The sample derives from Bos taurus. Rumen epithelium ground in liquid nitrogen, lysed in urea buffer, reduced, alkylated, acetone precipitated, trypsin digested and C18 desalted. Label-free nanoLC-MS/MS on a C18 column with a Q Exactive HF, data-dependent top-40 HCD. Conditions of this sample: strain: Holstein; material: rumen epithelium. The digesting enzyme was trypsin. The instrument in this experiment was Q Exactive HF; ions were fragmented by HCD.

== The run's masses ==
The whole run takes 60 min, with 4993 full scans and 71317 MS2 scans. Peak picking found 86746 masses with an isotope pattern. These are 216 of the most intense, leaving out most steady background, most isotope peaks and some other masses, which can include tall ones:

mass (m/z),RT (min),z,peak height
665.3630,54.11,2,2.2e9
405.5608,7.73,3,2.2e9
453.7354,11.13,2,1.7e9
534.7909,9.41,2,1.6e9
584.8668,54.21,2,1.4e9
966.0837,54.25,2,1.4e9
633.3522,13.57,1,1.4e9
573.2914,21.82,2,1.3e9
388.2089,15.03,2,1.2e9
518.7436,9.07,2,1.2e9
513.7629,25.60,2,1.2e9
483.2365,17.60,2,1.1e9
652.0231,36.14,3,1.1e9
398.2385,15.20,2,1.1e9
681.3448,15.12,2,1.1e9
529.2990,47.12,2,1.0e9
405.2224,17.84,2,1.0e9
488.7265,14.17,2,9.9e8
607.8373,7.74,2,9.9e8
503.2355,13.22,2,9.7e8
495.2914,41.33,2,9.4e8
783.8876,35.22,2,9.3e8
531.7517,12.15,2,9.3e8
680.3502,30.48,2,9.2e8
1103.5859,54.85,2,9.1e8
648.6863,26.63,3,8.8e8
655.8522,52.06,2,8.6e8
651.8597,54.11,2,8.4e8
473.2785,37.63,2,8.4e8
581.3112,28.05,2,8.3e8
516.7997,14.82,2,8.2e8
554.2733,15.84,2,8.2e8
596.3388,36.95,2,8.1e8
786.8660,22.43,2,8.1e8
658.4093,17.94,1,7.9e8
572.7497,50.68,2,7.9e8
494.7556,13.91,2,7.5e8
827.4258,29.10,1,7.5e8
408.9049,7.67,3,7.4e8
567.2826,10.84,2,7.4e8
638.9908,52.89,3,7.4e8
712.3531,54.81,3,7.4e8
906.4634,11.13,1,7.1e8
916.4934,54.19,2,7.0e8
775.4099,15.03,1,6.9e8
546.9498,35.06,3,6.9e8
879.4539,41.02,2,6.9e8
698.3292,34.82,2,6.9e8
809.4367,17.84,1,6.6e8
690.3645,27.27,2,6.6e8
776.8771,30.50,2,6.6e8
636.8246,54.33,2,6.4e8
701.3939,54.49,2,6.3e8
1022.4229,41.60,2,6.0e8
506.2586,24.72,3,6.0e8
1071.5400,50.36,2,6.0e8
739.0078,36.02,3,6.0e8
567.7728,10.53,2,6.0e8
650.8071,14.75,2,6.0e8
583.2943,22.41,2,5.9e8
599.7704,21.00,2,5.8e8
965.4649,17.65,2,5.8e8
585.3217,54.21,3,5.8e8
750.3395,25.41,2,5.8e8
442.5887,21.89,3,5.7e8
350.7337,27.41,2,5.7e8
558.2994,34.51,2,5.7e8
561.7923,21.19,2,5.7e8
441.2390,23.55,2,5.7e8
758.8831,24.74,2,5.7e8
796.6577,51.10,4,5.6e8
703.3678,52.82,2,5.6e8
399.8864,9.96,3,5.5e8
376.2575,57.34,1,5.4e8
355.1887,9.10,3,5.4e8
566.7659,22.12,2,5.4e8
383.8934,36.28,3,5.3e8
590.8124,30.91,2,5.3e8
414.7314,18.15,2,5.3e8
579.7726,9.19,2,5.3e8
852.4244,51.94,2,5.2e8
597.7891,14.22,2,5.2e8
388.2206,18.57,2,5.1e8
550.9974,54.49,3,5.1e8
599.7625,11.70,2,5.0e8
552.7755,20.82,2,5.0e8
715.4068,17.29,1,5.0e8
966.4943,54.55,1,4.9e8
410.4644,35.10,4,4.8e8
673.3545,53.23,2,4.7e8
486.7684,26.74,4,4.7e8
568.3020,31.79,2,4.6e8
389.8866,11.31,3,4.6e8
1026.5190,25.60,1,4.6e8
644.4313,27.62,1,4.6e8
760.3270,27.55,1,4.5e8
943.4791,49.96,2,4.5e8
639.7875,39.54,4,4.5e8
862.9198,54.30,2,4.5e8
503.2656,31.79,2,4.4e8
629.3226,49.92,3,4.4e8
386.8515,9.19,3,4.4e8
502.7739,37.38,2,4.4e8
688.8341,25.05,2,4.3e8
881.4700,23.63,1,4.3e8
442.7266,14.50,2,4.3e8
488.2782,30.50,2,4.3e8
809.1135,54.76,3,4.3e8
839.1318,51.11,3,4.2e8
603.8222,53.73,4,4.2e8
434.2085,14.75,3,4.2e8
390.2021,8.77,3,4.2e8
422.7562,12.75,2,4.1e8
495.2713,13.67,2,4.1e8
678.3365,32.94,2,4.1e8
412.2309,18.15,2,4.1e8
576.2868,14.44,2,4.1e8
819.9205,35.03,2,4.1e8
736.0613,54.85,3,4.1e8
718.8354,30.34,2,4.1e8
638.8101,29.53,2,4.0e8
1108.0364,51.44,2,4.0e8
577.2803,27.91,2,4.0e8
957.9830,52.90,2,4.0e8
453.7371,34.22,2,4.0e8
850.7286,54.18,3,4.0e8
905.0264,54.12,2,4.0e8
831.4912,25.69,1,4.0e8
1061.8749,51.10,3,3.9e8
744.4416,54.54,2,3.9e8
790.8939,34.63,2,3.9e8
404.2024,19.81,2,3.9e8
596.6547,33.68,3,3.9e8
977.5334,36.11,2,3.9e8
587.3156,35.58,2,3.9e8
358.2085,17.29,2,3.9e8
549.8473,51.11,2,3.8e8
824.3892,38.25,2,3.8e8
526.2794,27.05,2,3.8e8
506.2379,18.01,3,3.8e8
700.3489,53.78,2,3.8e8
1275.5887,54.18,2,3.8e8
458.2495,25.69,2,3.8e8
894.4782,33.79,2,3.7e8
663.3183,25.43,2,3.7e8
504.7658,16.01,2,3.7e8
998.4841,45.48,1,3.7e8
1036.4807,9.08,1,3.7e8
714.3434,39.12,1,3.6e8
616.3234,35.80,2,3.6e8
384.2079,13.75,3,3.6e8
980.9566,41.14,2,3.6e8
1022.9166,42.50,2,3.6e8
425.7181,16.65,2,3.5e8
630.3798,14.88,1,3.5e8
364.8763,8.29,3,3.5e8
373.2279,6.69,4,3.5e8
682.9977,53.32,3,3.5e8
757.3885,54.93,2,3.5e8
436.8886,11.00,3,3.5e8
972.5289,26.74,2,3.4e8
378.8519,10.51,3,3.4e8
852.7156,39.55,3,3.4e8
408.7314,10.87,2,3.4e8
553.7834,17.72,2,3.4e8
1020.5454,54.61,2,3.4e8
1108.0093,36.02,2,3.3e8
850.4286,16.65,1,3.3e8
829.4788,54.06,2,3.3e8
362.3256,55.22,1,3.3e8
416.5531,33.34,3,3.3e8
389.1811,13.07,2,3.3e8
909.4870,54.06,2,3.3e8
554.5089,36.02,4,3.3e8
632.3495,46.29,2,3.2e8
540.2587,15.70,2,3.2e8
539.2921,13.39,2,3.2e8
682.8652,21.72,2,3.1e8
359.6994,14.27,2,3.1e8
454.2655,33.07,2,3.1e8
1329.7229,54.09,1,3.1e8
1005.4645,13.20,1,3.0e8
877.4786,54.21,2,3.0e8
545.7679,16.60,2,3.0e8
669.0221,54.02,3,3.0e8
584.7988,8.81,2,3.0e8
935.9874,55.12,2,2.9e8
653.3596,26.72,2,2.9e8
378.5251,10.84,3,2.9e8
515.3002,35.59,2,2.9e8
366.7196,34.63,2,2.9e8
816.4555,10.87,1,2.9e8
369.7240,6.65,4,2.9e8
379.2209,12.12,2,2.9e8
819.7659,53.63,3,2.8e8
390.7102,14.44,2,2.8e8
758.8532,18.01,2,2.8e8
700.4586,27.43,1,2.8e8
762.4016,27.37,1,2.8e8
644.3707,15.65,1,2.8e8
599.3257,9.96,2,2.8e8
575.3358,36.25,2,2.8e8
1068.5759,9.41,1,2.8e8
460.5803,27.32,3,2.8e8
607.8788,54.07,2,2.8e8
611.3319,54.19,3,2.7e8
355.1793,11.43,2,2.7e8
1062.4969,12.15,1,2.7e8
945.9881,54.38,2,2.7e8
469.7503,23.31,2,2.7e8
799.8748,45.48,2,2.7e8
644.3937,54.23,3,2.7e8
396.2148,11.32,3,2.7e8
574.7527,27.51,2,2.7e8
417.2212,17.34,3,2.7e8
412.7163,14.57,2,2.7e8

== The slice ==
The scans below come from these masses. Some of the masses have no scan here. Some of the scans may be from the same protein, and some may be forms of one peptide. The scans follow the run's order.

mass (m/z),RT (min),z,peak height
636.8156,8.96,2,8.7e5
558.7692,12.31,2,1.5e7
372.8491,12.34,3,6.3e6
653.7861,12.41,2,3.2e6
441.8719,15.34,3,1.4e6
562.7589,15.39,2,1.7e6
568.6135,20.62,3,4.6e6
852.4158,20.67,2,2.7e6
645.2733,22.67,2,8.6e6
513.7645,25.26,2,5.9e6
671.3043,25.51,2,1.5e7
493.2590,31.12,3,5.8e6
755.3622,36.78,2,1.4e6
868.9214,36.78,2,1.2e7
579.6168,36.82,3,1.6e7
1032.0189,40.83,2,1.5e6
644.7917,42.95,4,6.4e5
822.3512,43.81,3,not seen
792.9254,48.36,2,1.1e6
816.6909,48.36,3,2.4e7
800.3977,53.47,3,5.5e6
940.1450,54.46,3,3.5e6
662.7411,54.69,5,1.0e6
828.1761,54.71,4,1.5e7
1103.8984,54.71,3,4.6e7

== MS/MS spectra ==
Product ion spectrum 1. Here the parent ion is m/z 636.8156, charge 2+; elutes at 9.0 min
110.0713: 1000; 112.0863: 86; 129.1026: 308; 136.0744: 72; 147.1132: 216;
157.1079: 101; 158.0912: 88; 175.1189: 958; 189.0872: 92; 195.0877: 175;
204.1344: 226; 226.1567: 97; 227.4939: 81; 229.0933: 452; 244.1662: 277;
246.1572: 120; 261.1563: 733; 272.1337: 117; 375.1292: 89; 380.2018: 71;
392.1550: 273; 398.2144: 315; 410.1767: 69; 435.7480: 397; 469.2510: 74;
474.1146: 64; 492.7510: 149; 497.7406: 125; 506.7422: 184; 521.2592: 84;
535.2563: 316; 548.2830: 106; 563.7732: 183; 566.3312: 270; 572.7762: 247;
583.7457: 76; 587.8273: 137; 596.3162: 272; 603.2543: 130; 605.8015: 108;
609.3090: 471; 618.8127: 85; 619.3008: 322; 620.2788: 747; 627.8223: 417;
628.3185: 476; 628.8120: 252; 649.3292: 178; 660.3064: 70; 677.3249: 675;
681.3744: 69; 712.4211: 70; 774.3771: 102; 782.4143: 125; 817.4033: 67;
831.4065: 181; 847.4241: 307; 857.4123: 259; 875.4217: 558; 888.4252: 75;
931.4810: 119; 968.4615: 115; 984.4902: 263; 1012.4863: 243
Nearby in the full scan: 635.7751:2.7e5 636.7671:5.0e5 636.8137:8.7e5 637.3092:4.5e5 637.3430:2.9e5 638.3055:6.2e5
Candidate sequences:
  RDLYEPTHGGK	99%
Protein: 3'-phosphoadenosine 5'-phosphosulfate synthase 2 (PAPSS2, A0AAA9SQ55)
Fragment assignments: Imm-H at 110.0713 | Imm-R-NH3 at 112.0863 | y1-H2O+ at 129.1026 | Imm-Y at 136.0744 | y1+ at 147.1132 | HG internal at 195.0877 | y2+ at 204.1344 | y3+ at 261.1563 | b2+ at 272.1337 | y4-H2O+ at 380.2018 | y4+ at 398.2144 | b8-H2O++ at 497.7406 | b8++ at 506.7422 | b9++ at 535.2563 | b4+ at 548.2830 | b10++ at 563.7732 | y6+ at 596.3162 | parent-H2O++ at 627.8223 | parent-H2O++ iso1 at 628.3185 | a5+ at 649.3292 | b5-NH3+ at 660.3064 | b5+ at 677.3249 | b6+ at 774.3771 | b7-H2O+ at 857.4123 | b7+ at 875.4217 | y8+ at 888.4252 | y9-NH3+ at 984.4902 | b8+ at 1012.4863

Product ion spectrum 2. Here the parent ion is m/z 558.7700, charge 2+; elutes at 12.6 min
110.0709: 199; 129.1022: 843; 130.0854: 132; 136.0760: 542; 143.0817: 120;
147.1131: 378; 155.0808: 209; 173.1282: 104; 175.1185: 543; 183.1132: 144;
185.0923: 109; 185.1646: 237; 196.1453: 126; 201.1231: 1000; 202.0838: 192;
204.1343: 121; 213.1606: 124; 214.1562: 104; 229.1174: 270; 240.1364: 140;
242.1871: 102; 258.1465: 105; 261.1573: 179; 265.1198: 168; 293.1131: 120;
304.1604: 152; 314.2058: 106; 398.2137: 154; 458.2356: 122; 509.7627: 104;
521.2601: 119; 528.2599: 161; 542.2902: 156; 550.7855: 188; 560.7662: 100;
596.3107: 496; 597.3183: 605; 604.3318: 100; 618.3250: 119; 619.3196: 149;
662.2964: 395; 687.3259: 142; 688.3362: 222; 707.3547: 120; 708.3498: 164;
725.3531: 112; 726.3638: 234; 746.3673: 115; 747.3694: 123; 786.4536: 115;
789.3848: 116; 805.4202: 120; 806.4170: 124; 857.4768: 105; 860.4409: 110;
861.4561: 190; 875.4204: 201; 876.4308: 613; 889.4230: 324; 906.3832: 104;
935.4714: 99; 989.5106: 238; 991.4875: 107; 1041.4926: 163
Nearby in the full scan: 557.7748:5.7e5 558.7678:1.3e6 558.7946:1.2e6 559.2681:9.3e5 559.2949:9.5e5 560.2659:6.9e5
Against scan 1, this peptide measures about 156.09 Da lighter. The peaks in common include scan 1's y1+, y2+, y3+, y4+ and y6+.
Candidate sequences:
  DLYEPTHGGK	99%
Protein: 3'-phosphoadenosine 5'-phosphosulfate synthase 2 (PAPSS2, A0AAA9SQ55)
Fragment assignments: Imm-H at 110.0709 | y1-H2O+ at 129.1022 | y1-NH3+ at 130.0854 | Imm-Y at 136.0760 | y1+ at 147.1131 | a2+ at 201.1231 | y2+ at 204.1343 | b2+ at 229.1174 | y3+ at 261.1573 | y4+ at 398.2137 | y6+ at 596.3107 | y7-H2O+ at 707.3547 | y7+ at 725.3531

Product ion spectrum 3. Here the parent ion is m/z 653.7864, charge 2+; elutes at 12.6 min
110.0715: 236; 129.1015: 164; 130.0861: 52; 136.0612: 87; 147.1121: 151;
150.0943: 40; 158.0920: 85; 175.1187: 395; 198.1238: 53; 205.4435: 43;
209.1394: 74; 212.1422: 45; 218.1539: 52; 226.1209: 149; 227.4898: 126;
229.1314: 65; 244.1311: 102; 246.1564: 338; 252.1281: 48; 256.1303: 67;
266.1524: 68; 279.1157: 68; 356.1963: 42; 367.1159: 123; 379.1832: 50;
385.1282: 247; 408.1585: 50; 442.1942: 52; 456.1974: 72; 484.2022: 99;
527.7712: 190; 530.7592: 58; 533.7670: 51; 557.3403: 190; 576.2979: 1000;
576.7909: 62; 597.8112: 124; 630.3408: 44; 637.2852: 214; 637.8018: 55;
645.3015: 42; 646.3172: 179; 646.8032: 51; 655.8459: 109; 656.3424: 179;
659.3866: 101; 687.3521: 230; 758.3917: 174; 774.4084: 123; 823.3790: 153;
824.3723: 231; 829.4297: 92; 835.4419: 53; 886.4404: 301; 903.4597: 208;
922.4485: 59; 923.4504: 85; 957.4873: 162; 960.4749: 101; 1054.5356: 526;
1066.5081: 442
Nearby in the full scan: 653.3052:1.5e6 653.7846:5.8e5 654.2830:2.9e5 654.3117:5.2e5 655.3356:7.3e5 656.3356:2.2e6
Candidate sequences:
  C(cam)SHVWGTTC(cam)AK	99%
Protein: 3'-phosphoadenosine 5'-phosphosulfate synthase 2 (PAPSS2, A0AAA9SQ55)
Fragment assignments: Imm-H at 110.0715 | y1-H2O+ at 129.1015 | y1-NH3+ at 130.0861 | y1+ at 147.1121 | y2+ at 218.1539 | b3-H2O+ at 367.1159 | b3+ at 385.1282 | b8-H2O++ at 456.1974 | b4+ at 484.2022 | y6+ at 637.2852 | y7+ at 823.3790 | y8+ at 922.4485

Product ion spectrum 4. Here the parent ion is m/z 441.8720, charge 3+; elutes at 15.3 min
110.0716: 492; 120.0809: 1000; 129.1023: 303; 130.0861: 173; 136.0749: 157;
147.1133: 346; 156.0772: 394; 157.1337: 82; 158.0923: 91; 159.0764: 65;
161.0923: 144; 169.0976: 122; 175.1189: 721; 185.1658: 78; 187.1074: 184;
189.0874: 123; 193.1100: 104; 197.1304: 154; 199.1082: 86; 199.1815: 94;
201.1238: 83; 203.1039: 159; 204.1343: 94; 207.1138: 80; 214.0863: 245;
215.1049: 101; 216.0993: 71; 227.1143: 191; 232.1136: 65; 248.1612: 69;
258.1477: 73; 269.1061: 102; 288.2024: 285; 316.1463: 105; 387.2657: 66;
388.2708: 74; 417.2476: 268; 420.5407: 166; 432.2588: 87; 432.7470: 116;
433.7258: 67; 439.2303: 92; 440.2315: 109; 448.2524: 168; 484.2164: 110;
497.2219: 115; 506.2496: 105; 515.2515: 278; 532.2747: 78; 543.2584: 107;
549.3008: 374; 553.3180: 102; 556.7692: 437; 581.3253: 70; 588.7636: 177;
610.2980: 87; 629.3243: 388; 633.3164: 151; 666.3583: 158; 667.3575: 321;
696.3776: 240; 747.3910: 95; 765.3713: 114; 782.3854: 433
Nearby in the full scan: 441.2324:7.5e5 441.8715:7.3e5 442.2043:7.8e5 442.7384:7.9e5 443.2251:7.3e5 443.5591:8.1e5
Candidate sequences:
  FM(ox)ERDPDELR	99%
Protein: Ubiquitin carboxyl-terminal hydrolase isozyme L3 (UCHL3, Q2TBG8)
Fragment assignments: Imm-F at 120.0809 | y1-NH3+ at 158.0923 | y1+ at 175.1189 | y2+ at 288.2024 | y3+ at 417.2476 | parent-CH4SO+++ at 420.5407 | RDPD internal at 484.2164 | y8-H2O++ at 506.2496 | y8++ at 515.2515 | y4+ at 532.2747 | y9-CH4SO++ at 556.7692 | y9++ at 588.7636 | y5+ at 629.3243

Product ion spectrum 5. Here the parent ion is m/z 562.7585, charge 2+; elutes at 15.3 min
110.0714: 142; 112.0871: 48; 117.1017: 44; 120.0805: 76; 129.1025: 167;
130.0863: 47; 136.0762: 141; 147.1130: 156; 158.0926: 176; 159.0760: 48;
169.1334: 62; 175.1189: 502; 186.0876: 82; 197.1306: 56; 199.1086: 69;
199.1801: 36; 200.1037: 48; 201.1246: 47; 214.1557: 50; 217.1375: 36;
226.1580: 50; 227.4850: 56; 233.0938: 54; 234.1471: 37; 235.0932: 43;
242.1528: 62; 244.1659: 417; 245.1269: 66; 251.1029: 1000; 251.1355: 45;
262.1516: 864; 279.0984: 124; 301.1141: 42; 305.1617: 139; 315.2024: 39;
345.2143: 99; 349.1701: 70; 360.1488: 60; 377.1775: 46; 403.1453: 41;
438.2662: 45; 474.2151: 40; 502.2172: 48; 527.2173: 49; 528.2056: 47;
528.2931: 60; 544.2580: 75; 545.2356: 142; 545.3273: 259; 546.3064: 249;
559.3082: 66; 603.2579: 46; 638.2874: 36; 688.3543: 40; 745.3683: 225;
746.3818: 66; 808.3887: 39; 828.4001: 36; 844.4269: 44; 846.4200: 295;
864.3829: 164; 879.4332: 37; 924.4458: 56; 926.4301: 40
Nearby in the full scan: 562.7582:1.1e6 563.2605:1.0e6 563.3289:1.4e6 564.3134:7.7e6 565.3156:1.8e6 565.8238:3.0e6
Candidate sequences:
  DYTGEDVTPK	99%
Protein: Legumain (LGMN, Q95M12)
Fragment assignments: y1-H2O+ at 129.1025 | y1-NH3+ at 130.0863 | Imm-Y at 136.0762 | y1+ at 147.1130 | y2+ at 244.1659 | a2+ at 251.1029 | b2+ at 279.0984 | y3+ at 345.2143 | TGED internal at 403.1453 | y5+ at 559.3082 | y6+ at 688.3543 | y7+ at 745.3683 | y8+ at 846.4200

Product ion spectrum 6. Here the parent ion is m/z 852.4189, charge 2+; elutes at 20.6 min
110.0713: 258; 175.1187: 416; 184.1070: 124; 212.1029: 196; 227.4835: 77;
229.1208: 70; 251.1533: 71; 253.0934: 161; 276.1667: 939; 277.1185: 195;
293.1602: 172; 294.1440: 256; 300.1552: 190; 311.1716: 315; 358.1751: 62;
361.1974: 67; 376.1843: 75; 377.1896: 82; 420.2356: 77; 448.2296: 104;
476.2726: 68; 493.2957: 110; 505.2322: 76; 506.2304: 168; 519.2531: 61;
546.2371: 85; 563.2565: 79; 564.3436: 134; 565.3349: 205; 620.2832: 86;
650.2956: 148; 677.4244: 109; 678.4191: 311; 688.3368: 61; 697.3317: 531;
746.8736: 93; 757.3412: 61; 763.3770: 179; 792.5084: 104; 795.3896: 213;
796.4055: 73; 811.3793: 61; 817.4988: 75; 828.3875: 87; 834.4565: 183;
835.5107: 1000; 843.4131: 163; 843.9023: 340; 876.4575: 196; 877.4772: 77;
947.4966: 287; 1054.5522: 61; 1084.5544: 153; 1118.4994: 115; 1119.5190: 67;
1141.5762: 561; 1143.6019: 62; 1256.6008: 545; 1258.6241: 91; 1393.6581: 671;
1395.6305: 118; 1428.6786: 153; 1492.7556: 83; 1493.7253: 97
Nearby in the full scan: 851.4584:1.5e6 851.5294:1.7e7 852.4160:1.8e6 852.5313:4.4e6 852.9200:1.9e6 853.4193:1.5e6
Candidate sequences:
  NPVHN(deam)GHALLMQDTR	99%
Protein: 3'-phosphoadenosine 5'-phosphosulfate synthase 2 (PAPSS2, A0AAA9SQ55)
Fragment assignments: Imm-H at 110.0713 | y1+ at 175.1187 | a2+ at 184.1070 | b2+ at 212.1029 | HN(deam) internal at 253.0934 | y2+ at 276.1667 | b3-H2O+ at 293.1602 | b3-NH3+ at 294.1440 | b3+ at 311.1716 | a4+ at 420.2356 | b4+ at 448.2296 | y4+ at 519.2531 | b5-NH3+ at 546.2371 | b5+ at 563.2565 | b6+ at 620.2832 | y5+ at 650.2956 | y12-H2O++ at 688.3368 | y12++ at 697.3317 | y13++ at 746.8736 | b7+ at 757.3412 | y6+ at 763.3770 | y14++ at 795.3896 | b8+ at 828.3875 | parent-H2O++ at 843.4131 | parent-NH3++ at 843.9023 | y7+ at 876.4575 | y8+ at 947.4966 | b10+ at 1054.5522 | y9+ at 1084.5544 | y10+ at 1141.5762 | y11+ at 1256.6008 | y12+ at 1393.6581 | b13+ at 1428.6786 | y13+ at 1492.7556

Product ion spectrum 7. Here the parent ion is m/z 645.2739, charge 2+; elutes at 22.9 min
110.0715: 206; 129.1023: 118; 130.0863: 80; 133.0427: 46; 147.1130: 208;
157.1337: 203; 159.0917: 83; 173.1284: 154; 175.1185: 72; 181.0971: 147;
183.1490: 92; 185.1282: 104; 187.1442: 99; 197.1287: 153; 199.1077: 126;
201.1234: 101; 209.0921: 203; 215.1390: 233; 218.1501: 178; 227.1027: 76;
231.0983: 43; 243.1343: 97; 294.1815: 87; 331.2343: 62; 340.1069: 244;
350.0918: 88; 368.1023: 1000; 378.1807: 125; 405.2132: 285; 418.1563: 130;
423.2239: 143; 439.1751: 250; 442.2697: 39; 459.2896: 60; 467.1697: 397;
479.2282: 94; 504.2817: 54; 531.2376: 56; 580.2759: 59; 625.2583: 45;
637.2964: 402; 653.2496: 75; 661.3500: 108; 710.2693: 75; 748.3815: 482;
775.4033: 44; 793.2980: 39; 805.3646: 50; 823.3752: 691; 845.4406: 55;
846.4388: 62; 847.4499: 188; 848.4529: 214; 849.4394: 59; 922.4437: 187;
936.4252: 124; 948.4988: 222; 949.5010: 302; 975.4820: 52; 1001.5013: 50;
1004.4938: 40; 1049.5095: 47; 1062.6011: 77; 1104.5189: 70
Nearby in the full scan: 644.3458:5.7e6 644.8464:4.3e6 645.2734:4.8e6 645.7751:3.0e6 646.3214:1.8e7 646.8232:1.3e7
Compared with scan 3, the neutral mass is about 17.02 Da lighter. Recurring here: that scan's y1+, y2+, y6+, y7+ and y8+. Shifted by that mass: scan 3's b3+ to 368.1023, b4+ to 467.1697.
Candidate sequences:
  C(pyrocam)SHVWGTTC(cam)AK	70%
Protein: 3'-phosphoadenosine 5'-phosphosulfate synthase 2 (PAPSS2, A0AAA9SQ55), if the peptide is right
Fragment assignments: Imm-H at 110.0715 | y1-H2O+ at 129.1023 | y1-NH3+ at 130.0863 | Imm-C(cam) at 133.0427 | y1+ at 147.1130 | Imm-W at 159.0917 | y2-NH3+ at 201.1234 | y2+ at 218.1501 | a3+ at 340.1069 | b3-H2O+ at 350.0918 | b3+ at 368.1023 | y3+ at 378.1807 | a4+ at 439.1751 | b4+ at 467.1697 | y4+ at 479.2282 | y5+ at 580.2759 | a5+ at 625.2583 | y6+ at 637.2964 | b5+ at 653.2496 | b6+ at 710.2693 | y7-H2O+ at 805.3646 | y7+ at 823.3752 | y8+ at 922.4437

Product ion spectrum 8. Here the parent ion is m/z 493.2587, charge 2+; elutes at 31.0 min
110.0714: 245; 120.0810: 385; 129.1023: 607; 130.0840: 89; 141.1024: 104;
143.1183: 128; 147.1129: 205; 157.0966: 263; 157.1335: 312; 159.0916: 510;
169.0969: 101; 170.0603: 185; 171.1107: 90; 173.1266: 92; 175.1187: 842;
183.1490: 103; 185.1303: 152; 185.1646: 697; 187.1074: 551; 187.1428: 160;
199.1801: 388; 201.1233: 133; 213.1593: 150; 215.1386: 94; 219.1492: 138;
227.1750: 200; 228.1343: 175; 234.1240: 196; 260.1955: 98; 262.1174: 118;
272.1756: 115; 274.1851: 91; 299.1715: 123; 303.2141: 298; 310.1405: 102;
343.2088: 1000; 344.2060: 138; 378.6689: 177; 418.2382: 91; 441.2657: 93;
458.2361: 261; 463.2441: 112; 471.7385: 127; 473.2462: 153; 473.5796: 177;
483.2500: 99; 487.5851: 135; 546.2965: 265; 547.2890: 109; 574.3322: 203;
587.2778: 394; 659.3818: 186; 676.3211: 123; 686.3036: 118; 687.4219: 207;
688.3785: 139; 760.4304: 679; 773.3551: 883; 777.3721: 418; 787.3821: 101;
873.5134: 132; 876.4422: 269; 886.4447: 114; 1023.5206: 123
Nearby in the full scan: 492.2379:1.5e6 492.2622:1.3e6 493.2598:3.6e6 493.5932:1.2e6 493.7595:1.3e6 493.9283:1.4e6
Candidate sequences:
  VLWEDPAR	99%
Protein: Dehydrogenase/reductase SDR family member 4 (DHRS4, Q8SPU8)
Fragment assignments: Imm-W at 159.0916 | y1+ at 175.1187 | a2+ at 185.1646 | b2+ at 213.1593 | y3+ at 343.2088 | y6-NH3++ at 378.6689 | y4+ at 458.2361 | y5+ at 587.2778 | y6+ at 773.3551 | y7+ at 886.4447
Probable co-eluting peptide: GVAINFVTEEDKR, charge 3, m/z 493.26; its peaks: b2+ at 157.0966 | b3+ at 228.1343 | y2+ at 303.2141 | y3+ at 418.2382 | y5+ at 676.3211 | y6+ at 777.3721 | y7+ at 876.4422

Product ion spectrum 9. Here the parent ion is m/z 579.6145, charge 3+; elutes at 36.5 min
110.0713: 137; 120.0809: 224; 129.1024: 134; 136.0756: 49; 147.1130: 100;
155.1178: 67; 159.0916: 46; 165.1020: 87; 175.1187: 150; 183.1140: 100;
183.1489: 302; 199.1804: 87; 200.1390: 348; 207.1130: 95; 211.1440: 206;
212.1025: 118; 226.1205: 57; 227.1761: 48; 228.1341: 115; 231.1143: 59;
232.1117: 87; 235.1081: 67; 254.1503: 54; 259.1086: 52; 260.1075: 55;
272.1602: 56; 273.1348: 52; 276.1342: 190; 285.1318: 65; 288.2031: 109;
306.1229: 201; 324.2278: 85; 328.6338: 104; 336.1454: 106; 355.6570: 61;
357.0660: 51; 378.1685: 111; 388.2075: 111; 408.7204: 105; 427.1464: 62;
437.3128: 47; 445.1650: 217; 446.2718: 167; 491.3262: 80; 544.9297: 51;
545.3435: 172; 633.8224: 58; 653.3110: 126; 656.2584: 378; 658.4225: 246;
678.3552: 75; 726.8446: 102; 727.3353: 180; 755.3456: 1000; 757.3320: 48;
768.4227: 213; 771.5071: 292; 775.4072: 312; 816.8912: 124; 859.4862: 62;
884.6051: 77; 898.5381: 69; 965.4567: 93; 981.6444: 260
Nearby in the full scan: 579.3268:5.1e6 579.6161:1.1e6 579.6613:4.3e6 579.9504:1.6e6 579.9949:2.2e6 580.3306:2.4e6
Candidate sequences:
  NLGFSTWDREENIR	90%
Protein: 3'-phosphoadenosine 5'-phosphosulfate synthase 2 (PAPSS2, A0AAA9SQ55)
Fragment assignments: Imm-F at 120.0809 | Imm-W at 159.0916 | y1+ at 175.1187 | a2+ at 200.1390 | b2+ at 228.1341 | y2+ at 288.2031 | y6++ at 408.7204 | y10++ at 653.3110 | y11++ at 726.8446

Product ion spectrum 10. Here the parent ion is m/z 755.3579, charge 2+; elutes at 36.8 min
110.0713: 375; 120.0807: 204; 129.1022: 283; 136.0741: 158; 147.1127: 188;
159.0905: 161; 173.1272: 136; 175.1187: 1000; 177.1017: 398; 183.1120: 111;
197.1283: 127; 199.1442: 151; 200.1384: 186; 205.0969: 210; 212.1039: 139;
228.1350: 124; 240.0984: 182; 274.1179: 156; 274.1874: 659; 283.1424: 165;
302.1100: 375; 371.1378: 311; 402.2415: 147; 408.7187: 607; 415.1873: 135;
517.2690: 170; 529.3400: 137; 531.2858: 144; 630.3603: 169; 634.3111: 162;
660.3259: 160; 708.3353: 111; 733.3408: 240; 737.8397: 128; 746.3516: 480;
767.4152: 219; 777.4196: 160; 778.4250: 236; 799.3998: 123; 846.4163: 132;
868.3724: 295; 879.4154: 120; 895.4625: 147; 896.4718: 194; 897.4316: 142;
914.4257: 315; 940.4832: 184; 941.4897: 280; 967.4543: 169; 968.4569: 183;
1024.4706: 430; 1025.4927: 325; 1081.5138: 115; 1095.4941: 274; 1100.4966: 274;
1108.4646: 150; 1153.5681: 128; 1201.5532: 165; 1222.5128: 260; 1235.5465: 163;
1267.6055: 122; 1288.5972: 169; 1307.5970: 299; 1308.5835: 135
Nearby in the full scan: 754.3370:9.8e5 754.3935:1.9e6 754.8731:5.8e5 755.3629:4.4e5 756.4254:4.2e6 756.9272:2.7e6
Candidate sequences:
  GFSTWDREENIR	99%
Protein: 3'-phosphoadenosine 5'-phosphosulfate synthase 2 (PAPSS2, A0AAA9SQ55)
Fragment assignments: Imm-F at 120.0807 | Imm-W at 159.0905 | y1+ at 175.1187 | a2+ at 177.1017 | b2+ at 205.0969 | b3-H2O+ at 274.1179 | y3+ at 402.2415 | y6++ at 408.7187 | y4+ at 531.2858 | y5+ at 660.3259 | parent-H2O++ at 746.3516 | y6-NH3+ at 799.3998 | y7-NH3+ at 914.4257 | y8-NH3+ at 1100.4966 | b9+ at 1108.4646 | y9-NH3+ at 1201.5532 | b10+ at 1222.5128 | y10-NH3+ at 1288.5972

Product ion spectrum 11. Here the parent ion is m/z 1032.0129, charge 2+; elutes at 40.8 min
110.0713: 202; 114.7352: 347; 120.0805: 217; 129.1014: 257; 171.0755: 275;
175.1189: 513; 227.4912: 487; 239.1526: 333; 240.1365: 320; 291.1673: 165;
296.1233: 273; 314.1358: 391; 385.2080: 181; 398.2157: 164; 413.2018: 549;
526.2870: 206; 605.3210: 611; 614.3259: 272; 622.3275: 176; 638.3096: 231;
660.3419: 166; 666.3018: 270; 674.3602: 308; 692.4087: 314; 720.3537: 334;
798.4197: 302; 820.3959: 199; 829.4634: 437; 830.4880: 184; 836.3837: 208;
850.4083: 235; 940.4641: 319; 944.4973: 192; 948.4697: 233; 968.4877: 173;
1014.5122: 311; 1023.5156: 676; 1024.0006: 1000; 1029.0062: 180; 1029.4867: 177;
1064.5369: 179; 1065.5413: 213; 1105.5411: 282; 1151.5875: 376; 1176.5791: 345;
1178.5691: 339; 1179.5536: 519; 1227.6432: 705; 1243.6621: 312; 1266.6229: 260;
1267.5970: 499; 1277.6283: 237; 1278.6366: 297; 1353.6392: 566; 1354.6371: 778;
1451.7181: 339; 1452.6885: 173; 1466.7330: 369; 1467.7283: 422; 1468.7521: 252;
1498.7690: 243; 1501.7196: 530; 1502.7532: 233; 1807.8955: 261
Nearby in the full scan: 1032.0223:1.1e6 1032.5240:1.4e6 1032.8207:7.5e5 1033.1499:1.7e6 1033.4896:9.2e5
Candidate sequences:
  QKGPDFLVTEVEN(deam)GGSLGSK	90%
Protein: Pyruvate kinase (PKM2, Q3ZC87)
Fragment assignments: Imm-F at 120.0805 | y1-H2O+ at 129.1014 | b2-H2O+ at 239.1526 | b2-NH3+ at 240.1365 | y3+ at 291.1673 | y7+ at 605.3210 | y8+ at 720.3537 | y10+ at 948.4697 | parent-NH3++ at 1023.5156 | y12+ at 1178.5691 | y13+ at 1277.6283 | y13+ iso1 at 1278.6366

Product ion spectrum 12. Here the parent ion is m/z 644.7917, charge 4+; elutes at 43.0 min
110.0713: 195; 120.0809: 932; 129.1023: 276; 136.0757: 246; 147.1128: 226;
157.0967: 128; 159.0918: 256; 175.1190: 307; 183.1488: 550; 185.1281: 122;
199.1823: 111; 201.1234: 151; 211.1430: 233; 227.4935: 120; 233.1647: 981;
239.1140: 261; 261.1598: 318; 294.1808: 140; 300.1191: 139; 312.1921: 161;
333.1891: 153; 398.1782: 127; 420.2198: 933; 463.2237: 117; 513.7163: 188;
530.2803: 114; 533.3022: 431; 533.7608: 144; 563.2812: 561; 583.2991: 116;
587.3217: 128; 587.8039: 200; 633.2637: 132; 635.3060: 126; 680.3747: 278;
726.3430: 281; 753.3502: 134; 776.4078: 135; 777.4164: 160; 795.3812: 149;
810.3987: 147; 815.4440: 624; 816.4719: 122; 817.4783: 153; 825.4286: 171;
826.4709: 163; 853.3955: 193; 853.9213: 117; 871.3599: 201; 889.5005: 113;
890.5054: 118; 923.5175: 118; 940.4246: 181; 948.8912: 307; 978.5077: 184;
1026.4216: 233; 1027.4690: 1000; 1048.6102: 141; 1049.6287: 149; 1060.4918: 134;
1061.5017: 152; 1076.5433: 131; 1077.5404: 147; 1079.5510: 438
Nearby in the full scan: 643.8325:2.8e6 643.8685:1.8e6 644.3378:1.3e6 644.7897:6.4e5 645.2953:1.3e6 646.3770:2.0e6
Candidate sequences:
  KAMDFYDPERHDEFDFISGTR	90%
Protein: 3'-phosphoadenosine 5'-phosphosulfate synthase 2 (PAPSS2, A0AAA9SQ55)
Fragment assignments: Imm-H at 110.0713 | Imm-F at 120.0809 | Imm-Y at 136.0757 | y1+ at 175.1190 | y3+ at 333.1891 | y4+ at 420.2198 | y8-NH3++ at 463.2237 | y5+ at 533.3022 | y6+ at 680.3747 | y14++ at 853.3955 | b7+ at 871.3599 | b15++ at 948.8912

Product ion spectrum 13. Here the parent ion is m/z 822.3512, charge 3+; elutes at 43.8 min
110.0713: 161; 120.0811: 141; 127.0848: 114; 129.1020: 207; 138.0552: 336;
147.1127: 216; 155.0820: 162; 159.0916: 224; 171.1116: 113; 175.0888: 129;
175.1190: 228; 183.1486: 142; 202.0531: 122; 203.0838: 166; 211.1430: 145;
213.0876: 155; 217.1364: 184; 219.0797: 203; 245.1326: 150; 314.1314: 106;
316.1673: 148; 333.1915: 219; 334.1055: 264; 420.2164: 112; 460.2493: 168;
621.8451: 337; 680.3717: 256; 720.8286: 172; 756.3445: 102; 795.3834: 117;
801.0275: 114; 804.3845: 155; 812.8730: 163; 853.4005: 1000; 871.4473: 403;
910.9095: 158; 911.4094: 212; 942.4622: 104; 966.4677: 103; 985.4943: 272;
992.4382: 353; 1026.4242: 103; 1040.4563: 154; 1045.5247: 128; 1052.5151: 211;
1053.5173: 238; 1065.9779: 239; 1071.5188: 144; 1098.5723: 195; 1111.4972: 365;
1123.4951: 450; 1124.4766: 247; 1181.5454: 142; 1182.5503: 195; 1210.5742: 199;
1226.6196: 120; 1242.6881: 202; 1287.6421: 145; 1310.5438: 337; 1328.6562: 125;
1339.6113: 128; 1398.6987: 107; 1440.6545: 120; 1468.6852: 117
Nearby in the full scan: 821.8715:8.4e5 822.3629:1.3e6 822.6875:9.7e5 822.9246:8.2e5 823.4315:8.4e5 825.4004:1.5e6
Candidate sequences:
  AM(ox)DFYDPERHDEFDFISGTR at M+1	99%
Protein: 3'-phosphoadenosine 5'-phosphosulfate synthase 2 (PAPSS2, A0AAA9SQ55)
Fragment assignments: Imm-H at 110.0713 | Imm-F at 120.0811 | b2-CH4SO+ at 155.0820 | y1+ at 175.1190 | b2+ at 219.0797 | y3-NH3+ at 316.1673 | y3+ at 333.1915 | b3+ at 334.1055 | y4+ at 420.2164 | y6+ at 680.3717 | y14++ at 853.4005 | y15++ at 910.9095 | y15++ iso1 at 911.4094 | y8+ at 942.4622 | y16++ at 992.4382 | y9-H2O+ at 1053.5173 | y17++ at 1065.9779 | y9+ at 1071.5188 | y18++ at 1123.4951

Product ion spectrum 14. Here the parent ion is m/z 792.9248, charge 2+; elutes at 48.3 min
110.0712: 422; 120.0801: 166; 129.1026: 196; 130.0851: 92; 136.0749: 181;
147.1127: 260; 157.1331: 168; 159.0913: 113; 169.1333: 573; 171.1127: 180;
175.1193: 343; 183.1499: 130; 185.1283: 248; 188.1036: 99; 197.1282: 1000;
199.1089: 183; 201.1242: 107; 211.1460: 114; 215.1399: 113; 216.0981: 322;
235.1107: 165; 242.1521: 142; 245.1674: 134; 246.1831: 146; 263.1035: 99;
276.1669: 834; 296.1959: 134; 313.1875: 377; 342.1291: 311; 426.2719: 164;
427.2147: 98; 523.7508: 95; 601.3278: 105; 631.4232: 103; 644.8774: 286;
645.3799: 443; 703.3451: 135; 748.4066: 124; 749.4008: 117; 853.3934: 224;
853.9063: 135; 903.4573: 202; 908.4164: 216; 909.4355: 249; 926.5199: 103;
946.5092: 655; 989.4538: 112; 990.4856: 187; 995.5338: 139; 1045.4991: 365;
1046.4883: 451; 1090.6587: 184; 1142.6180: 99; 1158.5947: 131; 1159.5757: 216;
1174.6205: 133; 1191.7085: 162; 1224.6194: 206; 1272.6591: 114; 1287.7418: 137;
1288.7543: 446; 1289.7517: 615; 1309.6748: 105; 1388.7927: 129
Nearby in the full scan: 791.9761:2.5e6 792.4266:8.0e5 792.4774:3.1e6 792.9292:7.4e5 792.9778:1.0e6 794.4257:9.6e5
Candidate sequences:
  ALQLLHC(cam)FPLDTR at M+1	90%
Protein: Ubiquitin-like modifier-activating enzyme 6 (UBA6, F1ME38)
Fragment assignments: Imm-H at 110.0712 | Imm-F at 120.0801 | a2+ at 157.1331 | y1+ at 175.1193 | b2+ at 185.1283 | y2+ at 276.1669 | b3+ at 313.1875 | b4+ at 426.2719 | y5+ at 601.3278 | y6+ at 748.4066 | y7+ at 908.4164 | y8+ at 1045.4991 | y9+ at 1158.5947

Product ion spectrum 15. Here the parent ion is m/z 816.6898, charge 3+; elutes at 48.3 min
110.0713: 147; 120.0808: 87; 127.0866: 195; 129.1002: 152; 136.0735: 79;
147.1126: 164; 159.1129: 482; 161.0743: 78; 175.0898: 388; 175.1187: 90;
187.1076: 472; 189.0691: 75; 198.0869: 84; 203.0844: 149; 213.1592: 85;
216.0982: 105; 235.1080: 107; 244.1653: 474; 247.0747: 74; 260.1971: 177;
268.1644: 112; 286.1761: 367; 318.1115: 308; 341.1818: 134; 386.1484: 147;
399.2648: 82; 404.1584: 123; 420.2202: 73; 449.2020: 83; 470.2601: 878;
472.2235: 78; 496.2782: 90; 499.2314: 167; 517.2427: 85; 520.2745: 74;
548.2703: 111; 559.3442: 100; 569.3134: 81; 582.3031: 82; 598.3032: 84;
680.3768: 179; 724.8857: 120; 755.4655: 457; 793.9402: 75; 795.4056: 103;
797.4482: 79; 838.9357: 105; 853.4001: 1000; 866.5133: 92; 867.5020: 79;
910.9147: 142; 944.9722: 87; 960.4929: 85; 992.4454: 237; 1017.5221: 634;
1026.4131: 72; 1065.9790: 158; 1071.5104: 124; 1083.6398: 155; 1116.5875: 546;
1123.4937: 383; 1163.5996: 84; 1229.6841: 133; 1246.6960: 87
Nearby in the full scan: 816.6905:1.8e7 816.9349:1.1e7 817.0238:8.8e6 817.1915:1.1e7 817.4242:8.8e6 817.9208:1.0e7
Compared with scan 12, this peptide measures about 128.09 Da lighter. The peaks in common include that scan's y1+, y4+, y6+ and y14++.
Candidate sequences:
  AMDFYDPERHDEFDFISGTR	99%
Protein: 3'-phosphoadenosine 5'-phosphosulfate synthase 2 (PAPSS2, A0AAA9SQ55)
Fragment assignments: Imm-H at 110.0713 | Imm-F at 120.0808 | Imm-Y at 136.0735 | a2+ at 175.0898 | y1+ at 175.1187 | b2+ at 203.0844 | b3+ at 318.1115 | y4+ at 420.2202 | y6+ at 680.3768 | y7+ at 795.4056 | y14++ at 853.4001 | y15++ at 910.9147 | y16++ at 992.4454 | y17++ at 1065.9790 | y9+ at 1071.5104 | y18++ at 1123.4937

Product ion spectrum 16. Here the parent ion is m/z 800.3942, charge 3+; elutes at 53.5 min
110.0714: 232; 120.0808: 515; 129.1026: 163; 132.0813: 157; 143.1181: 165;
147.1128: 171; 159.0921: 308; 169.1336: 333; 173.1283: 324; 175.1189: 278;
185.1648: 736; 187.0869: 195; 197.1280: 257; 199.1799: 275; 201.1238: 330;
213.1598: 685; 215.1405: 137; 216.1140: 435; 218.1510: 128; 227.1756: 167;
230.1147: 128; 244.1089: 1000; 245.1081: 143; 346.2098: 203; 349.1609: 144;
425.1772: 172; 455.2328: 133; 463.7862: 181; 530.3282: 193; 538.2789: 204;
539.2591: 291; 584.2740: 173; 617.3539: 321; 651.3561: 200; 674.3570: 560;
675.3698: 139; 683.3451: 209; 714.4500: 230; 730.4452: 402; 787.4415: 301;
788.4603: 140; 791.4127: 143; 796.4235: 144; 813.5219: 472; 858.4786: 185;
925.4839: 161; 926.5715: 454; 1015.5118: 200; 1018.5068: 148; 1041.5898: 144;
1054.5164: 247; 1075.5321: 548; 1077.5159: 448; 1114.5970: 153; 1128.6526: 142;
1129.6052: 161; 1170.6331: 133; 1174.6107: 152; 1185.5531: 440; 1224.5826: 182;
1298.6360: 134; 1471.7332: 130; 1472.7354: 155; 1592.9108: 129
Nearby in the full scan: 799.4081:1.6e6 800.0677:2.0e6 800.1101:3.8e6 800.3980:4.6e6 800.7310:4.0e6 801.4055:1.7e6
Candidate sequences:
  VLVTVEEDDTIMEELVENHGK	99%
Protein: N-acetylneuraminate-9-phosphate synthase (NANS, Q1RMX7)
Fragment assignments: Imm-H at 110.0714 | y1-H2O+ at 129.1026 | y1+ at 147.1128 | a2+ at 185.1648 | b2+ at 213.1598 | y4+ at 455.2328 | y5+ at 584.2740 | y6+ at 683.3451 | y7+ at 796.4235 | y8+ at 925.4839 | y9+ at 1054.5164 | y10+ at 1185.5531 | y11+ at 1298.6360
Probable co-eluting peptide: GWVNPNHPVLLEDPVLSAIAQK, charge 3, m/z 799.77; its peaks: b2+ at 244.1089 | y3+ at 346.2098 | y5+ at 530.3282 | y7+ at 730.4452 | y10+ at 1041.5898 | y11+ at 1170.6331 | b13+ at 1471.7332 | y15+ at 1592.9108

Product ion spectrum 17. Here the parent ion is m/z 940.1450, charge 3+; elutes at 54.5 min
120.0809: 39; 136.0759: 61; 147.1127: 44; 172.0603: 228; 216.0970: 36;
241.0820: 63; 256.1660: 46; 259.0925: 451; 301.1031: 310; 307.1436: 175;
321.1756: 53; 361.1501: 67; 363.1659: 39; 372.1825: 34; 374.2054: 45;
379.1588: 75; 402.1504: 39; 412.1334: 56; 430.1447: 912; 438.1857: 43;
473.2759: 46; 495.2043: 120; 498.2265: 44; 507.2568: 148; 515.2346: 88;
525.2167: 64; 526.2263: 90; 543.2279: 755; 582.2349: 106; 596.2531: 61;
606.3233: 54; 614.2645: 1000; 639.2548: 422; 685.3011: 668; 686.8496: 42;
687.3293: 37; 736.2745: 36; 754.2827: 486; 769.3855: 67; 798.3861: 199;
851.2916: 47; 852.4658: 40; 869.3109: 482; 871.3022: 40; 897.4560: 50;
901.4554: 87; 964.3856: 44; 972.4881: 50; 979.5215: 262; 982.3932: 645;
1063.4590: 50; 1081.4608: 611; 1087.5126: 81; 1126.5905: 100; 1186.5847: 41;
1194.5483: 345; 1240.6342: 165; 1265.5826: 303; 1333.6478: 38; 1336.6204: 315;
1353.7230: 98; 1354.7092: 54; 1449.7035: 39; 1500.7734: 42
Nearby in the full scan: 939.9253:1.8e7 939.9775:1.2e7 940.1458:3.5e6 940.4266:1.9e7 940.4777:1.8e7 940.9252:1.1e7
Candidate sequences:
  KIHESSGLPFFEIFVDAPLNIC(cam)ER	90%
Protein: 3'-phosphoadenosine 5'-phosphosulfate synthase 2 (PAPSS2, A0AAA9SQ55)
Fragment assignments: Imm-F at 120.0809 | b12++ at 686.8496 | b8+ at 852.4658 | y7+ at 901.4554 | y8+ at 972.4881 | y9+ at 1087.5126 | y10+ at 1186.5847 | y11+ at 1333.6478

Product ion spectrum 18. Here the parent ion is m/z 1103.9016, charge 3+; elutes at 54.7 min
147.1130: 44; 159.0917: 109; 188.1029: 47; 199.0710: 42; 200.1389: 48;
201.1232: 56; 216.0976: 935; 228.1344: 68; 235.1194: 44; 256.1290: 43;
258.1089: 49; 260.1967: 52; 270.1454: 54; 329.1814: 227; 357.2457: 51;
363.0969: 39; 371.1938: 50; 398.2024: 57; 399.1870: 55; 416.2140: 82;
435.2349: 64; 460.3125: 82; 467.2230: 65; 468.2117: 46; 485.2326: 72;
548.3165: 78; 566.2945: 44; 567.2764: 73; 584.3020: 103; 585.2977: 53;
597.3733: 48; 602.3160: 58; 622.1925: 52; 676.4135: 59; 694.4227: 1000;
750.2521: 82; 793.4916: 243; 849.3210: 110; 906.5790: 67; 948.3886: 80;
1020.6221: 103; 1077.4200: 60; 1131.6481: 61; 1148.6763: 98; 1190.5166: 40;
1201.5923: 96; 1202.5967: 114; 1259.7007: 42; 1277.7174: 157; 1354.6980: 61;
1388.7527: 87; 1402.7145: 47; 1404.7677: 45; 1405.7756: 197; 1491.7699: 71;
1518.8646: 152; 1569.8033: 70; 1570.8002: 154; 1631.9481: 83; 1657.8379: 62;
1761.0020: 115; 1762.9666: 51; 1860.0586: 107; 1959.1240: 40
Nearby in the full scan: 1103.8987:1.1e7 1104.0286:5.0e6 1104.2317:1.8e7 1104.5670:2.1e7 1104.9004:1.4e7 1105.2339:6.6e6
Candidate sequences:
  TNLSSVSDC(cam)MQQVVELLQEQNIVPHTVIK	99%
Protein: 3'-phosphoadenosine 5'-phosphosulfate synthase 2 (PAPSS2, A0AAA9SQ55)
Fragment assignments: y1+ at 147.1130 | a2+ at 188.1029 | b2-NH3+ at 199.0710 | NL-CO internal at 200.1389 | LS internal at 201.1232 | b2+ at 216.0976 | NL internal at 228.1344 | PH internal at 235.1194 | QE internal at 258.1089 | y2+ at 260.1967 | b3+ at 329.1814 | SDC(cam) internal at 363.0969 | LQE internal at 371.1938 | b4-H2O+ at 398.2024 | b4-NH3+ at 399.1870 | b4+ at 416.2140 | VPHT internal at 435.2349 | y4+ at 460.3125 | b5-H2O+ at 485.2326 | PHTVI internal at 548.3165 | b6-H2O+ at 584.3020 | y5+ at 597.3733 | b6+ at 602.3160 | y6-H2O+ at 676.4135 | y6+ at 694.4227 | y7+ at 793.4916 | y8+ at 906.5790 | y9+ at 1020.6221 | y10-NH3+ at 1131.6481 | y10+ at 1148.6763 | y11-H2O+ at 1259.7007 | y11+ at 1277.7174 | y23++ at 1354.6980 | y12-NH3+ at 1388.7527 | y12+ at 1405.7756 | y13+ at 1518.8646 | y14+ at 1631.9481 | y15+ at 1761.0020 | y16+ at 1860.0586 | y17+ at 1959.1240

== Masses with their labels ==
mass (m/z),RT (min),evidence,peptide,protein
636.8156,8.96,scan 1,RDLYEPTHGGK,PAPSS2
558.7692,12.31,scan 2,DLYEPTHGGK,PAPSS2
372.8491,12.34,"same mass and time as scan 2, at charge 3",DLYEPTHGGK,PAPSS2
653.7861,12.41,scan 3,C(cam)SHVWGTTC(cam)AK,PAPSS2
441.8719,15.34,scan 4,FM(ox)ERDPDELR,UCHL3
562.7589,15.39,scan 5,DYTGEDVTPK,LGMN
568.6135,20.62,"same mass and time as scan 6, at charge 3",NPVHN(deam)GHALLMQDTR,PAPSS2
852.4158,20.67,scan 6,NPVHN(deam)GHALLMQDTR,PAPSS2
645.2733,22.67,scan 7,C(pyrocam)SHVWGTTC(cam)AK (uncertain),"PAPSS2, if the peptide is right"
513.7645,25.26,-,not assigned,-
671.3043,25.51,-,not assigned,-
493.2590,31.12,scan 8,VLWEDPAR,DHRS4
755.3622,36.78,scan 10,GFSTWDREENIR,PAPSS2
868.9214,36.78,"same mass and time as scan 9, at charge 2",NLGFSTWDREENIR,PAPSS2
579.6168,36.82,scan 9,NLGFSTWDREENIR,PAPSS2
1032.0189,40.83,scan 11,QKGPDFLVTEVEN(deam)GGSLGSK,PKM2
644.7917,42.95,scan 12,KAMDFYDPERHDEFDFISGTR,PAPSS2
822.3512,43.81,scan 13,AM(ox)DFYDPERHDEFDFISGTR at M+1,PAPSS2
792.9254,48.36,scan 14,ALQLLHC(cam)FPLDTR at M+1,UBA6
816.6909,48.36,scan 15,AMDFYDPERHDEFDFISGTR,PAPSS2
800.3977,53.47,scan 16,VLVTVEEDDTIMEELVENHGK,NANS
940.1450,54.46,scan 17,KIHESSGLPFFEIFVDAPLNIC(cam)ER,PAPSS2
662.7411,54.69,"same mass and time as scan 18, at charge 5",TNLSSVSDC(cam)MQQVVELLQEQNIVPHTVIK,PAPSS2
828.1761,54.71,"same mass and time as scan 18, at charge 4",TNLSSVSDC(cam)MQQVVELLQEQNIVPHTVIK,PAPSS2
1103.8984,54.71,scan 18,TNLSSVSDC(cam)MQQVVELLQEQNIVPHTVIK,PAPSS2

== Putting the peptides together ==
- Scans 1, 2, 3, 6, 9, 10, 12, 13, 15, 17 and 18: 10 peptides of 3'-phosphoadenosine 5'-phosphosulfate synthase 2 (PAPSS2, A0AAA9SQ55). These scans cover residues 89-102, 135-158, 195-223, 348-358, 418-432, 530-540 and 566-586 of its 621 residues. Scan 7 may belong here too.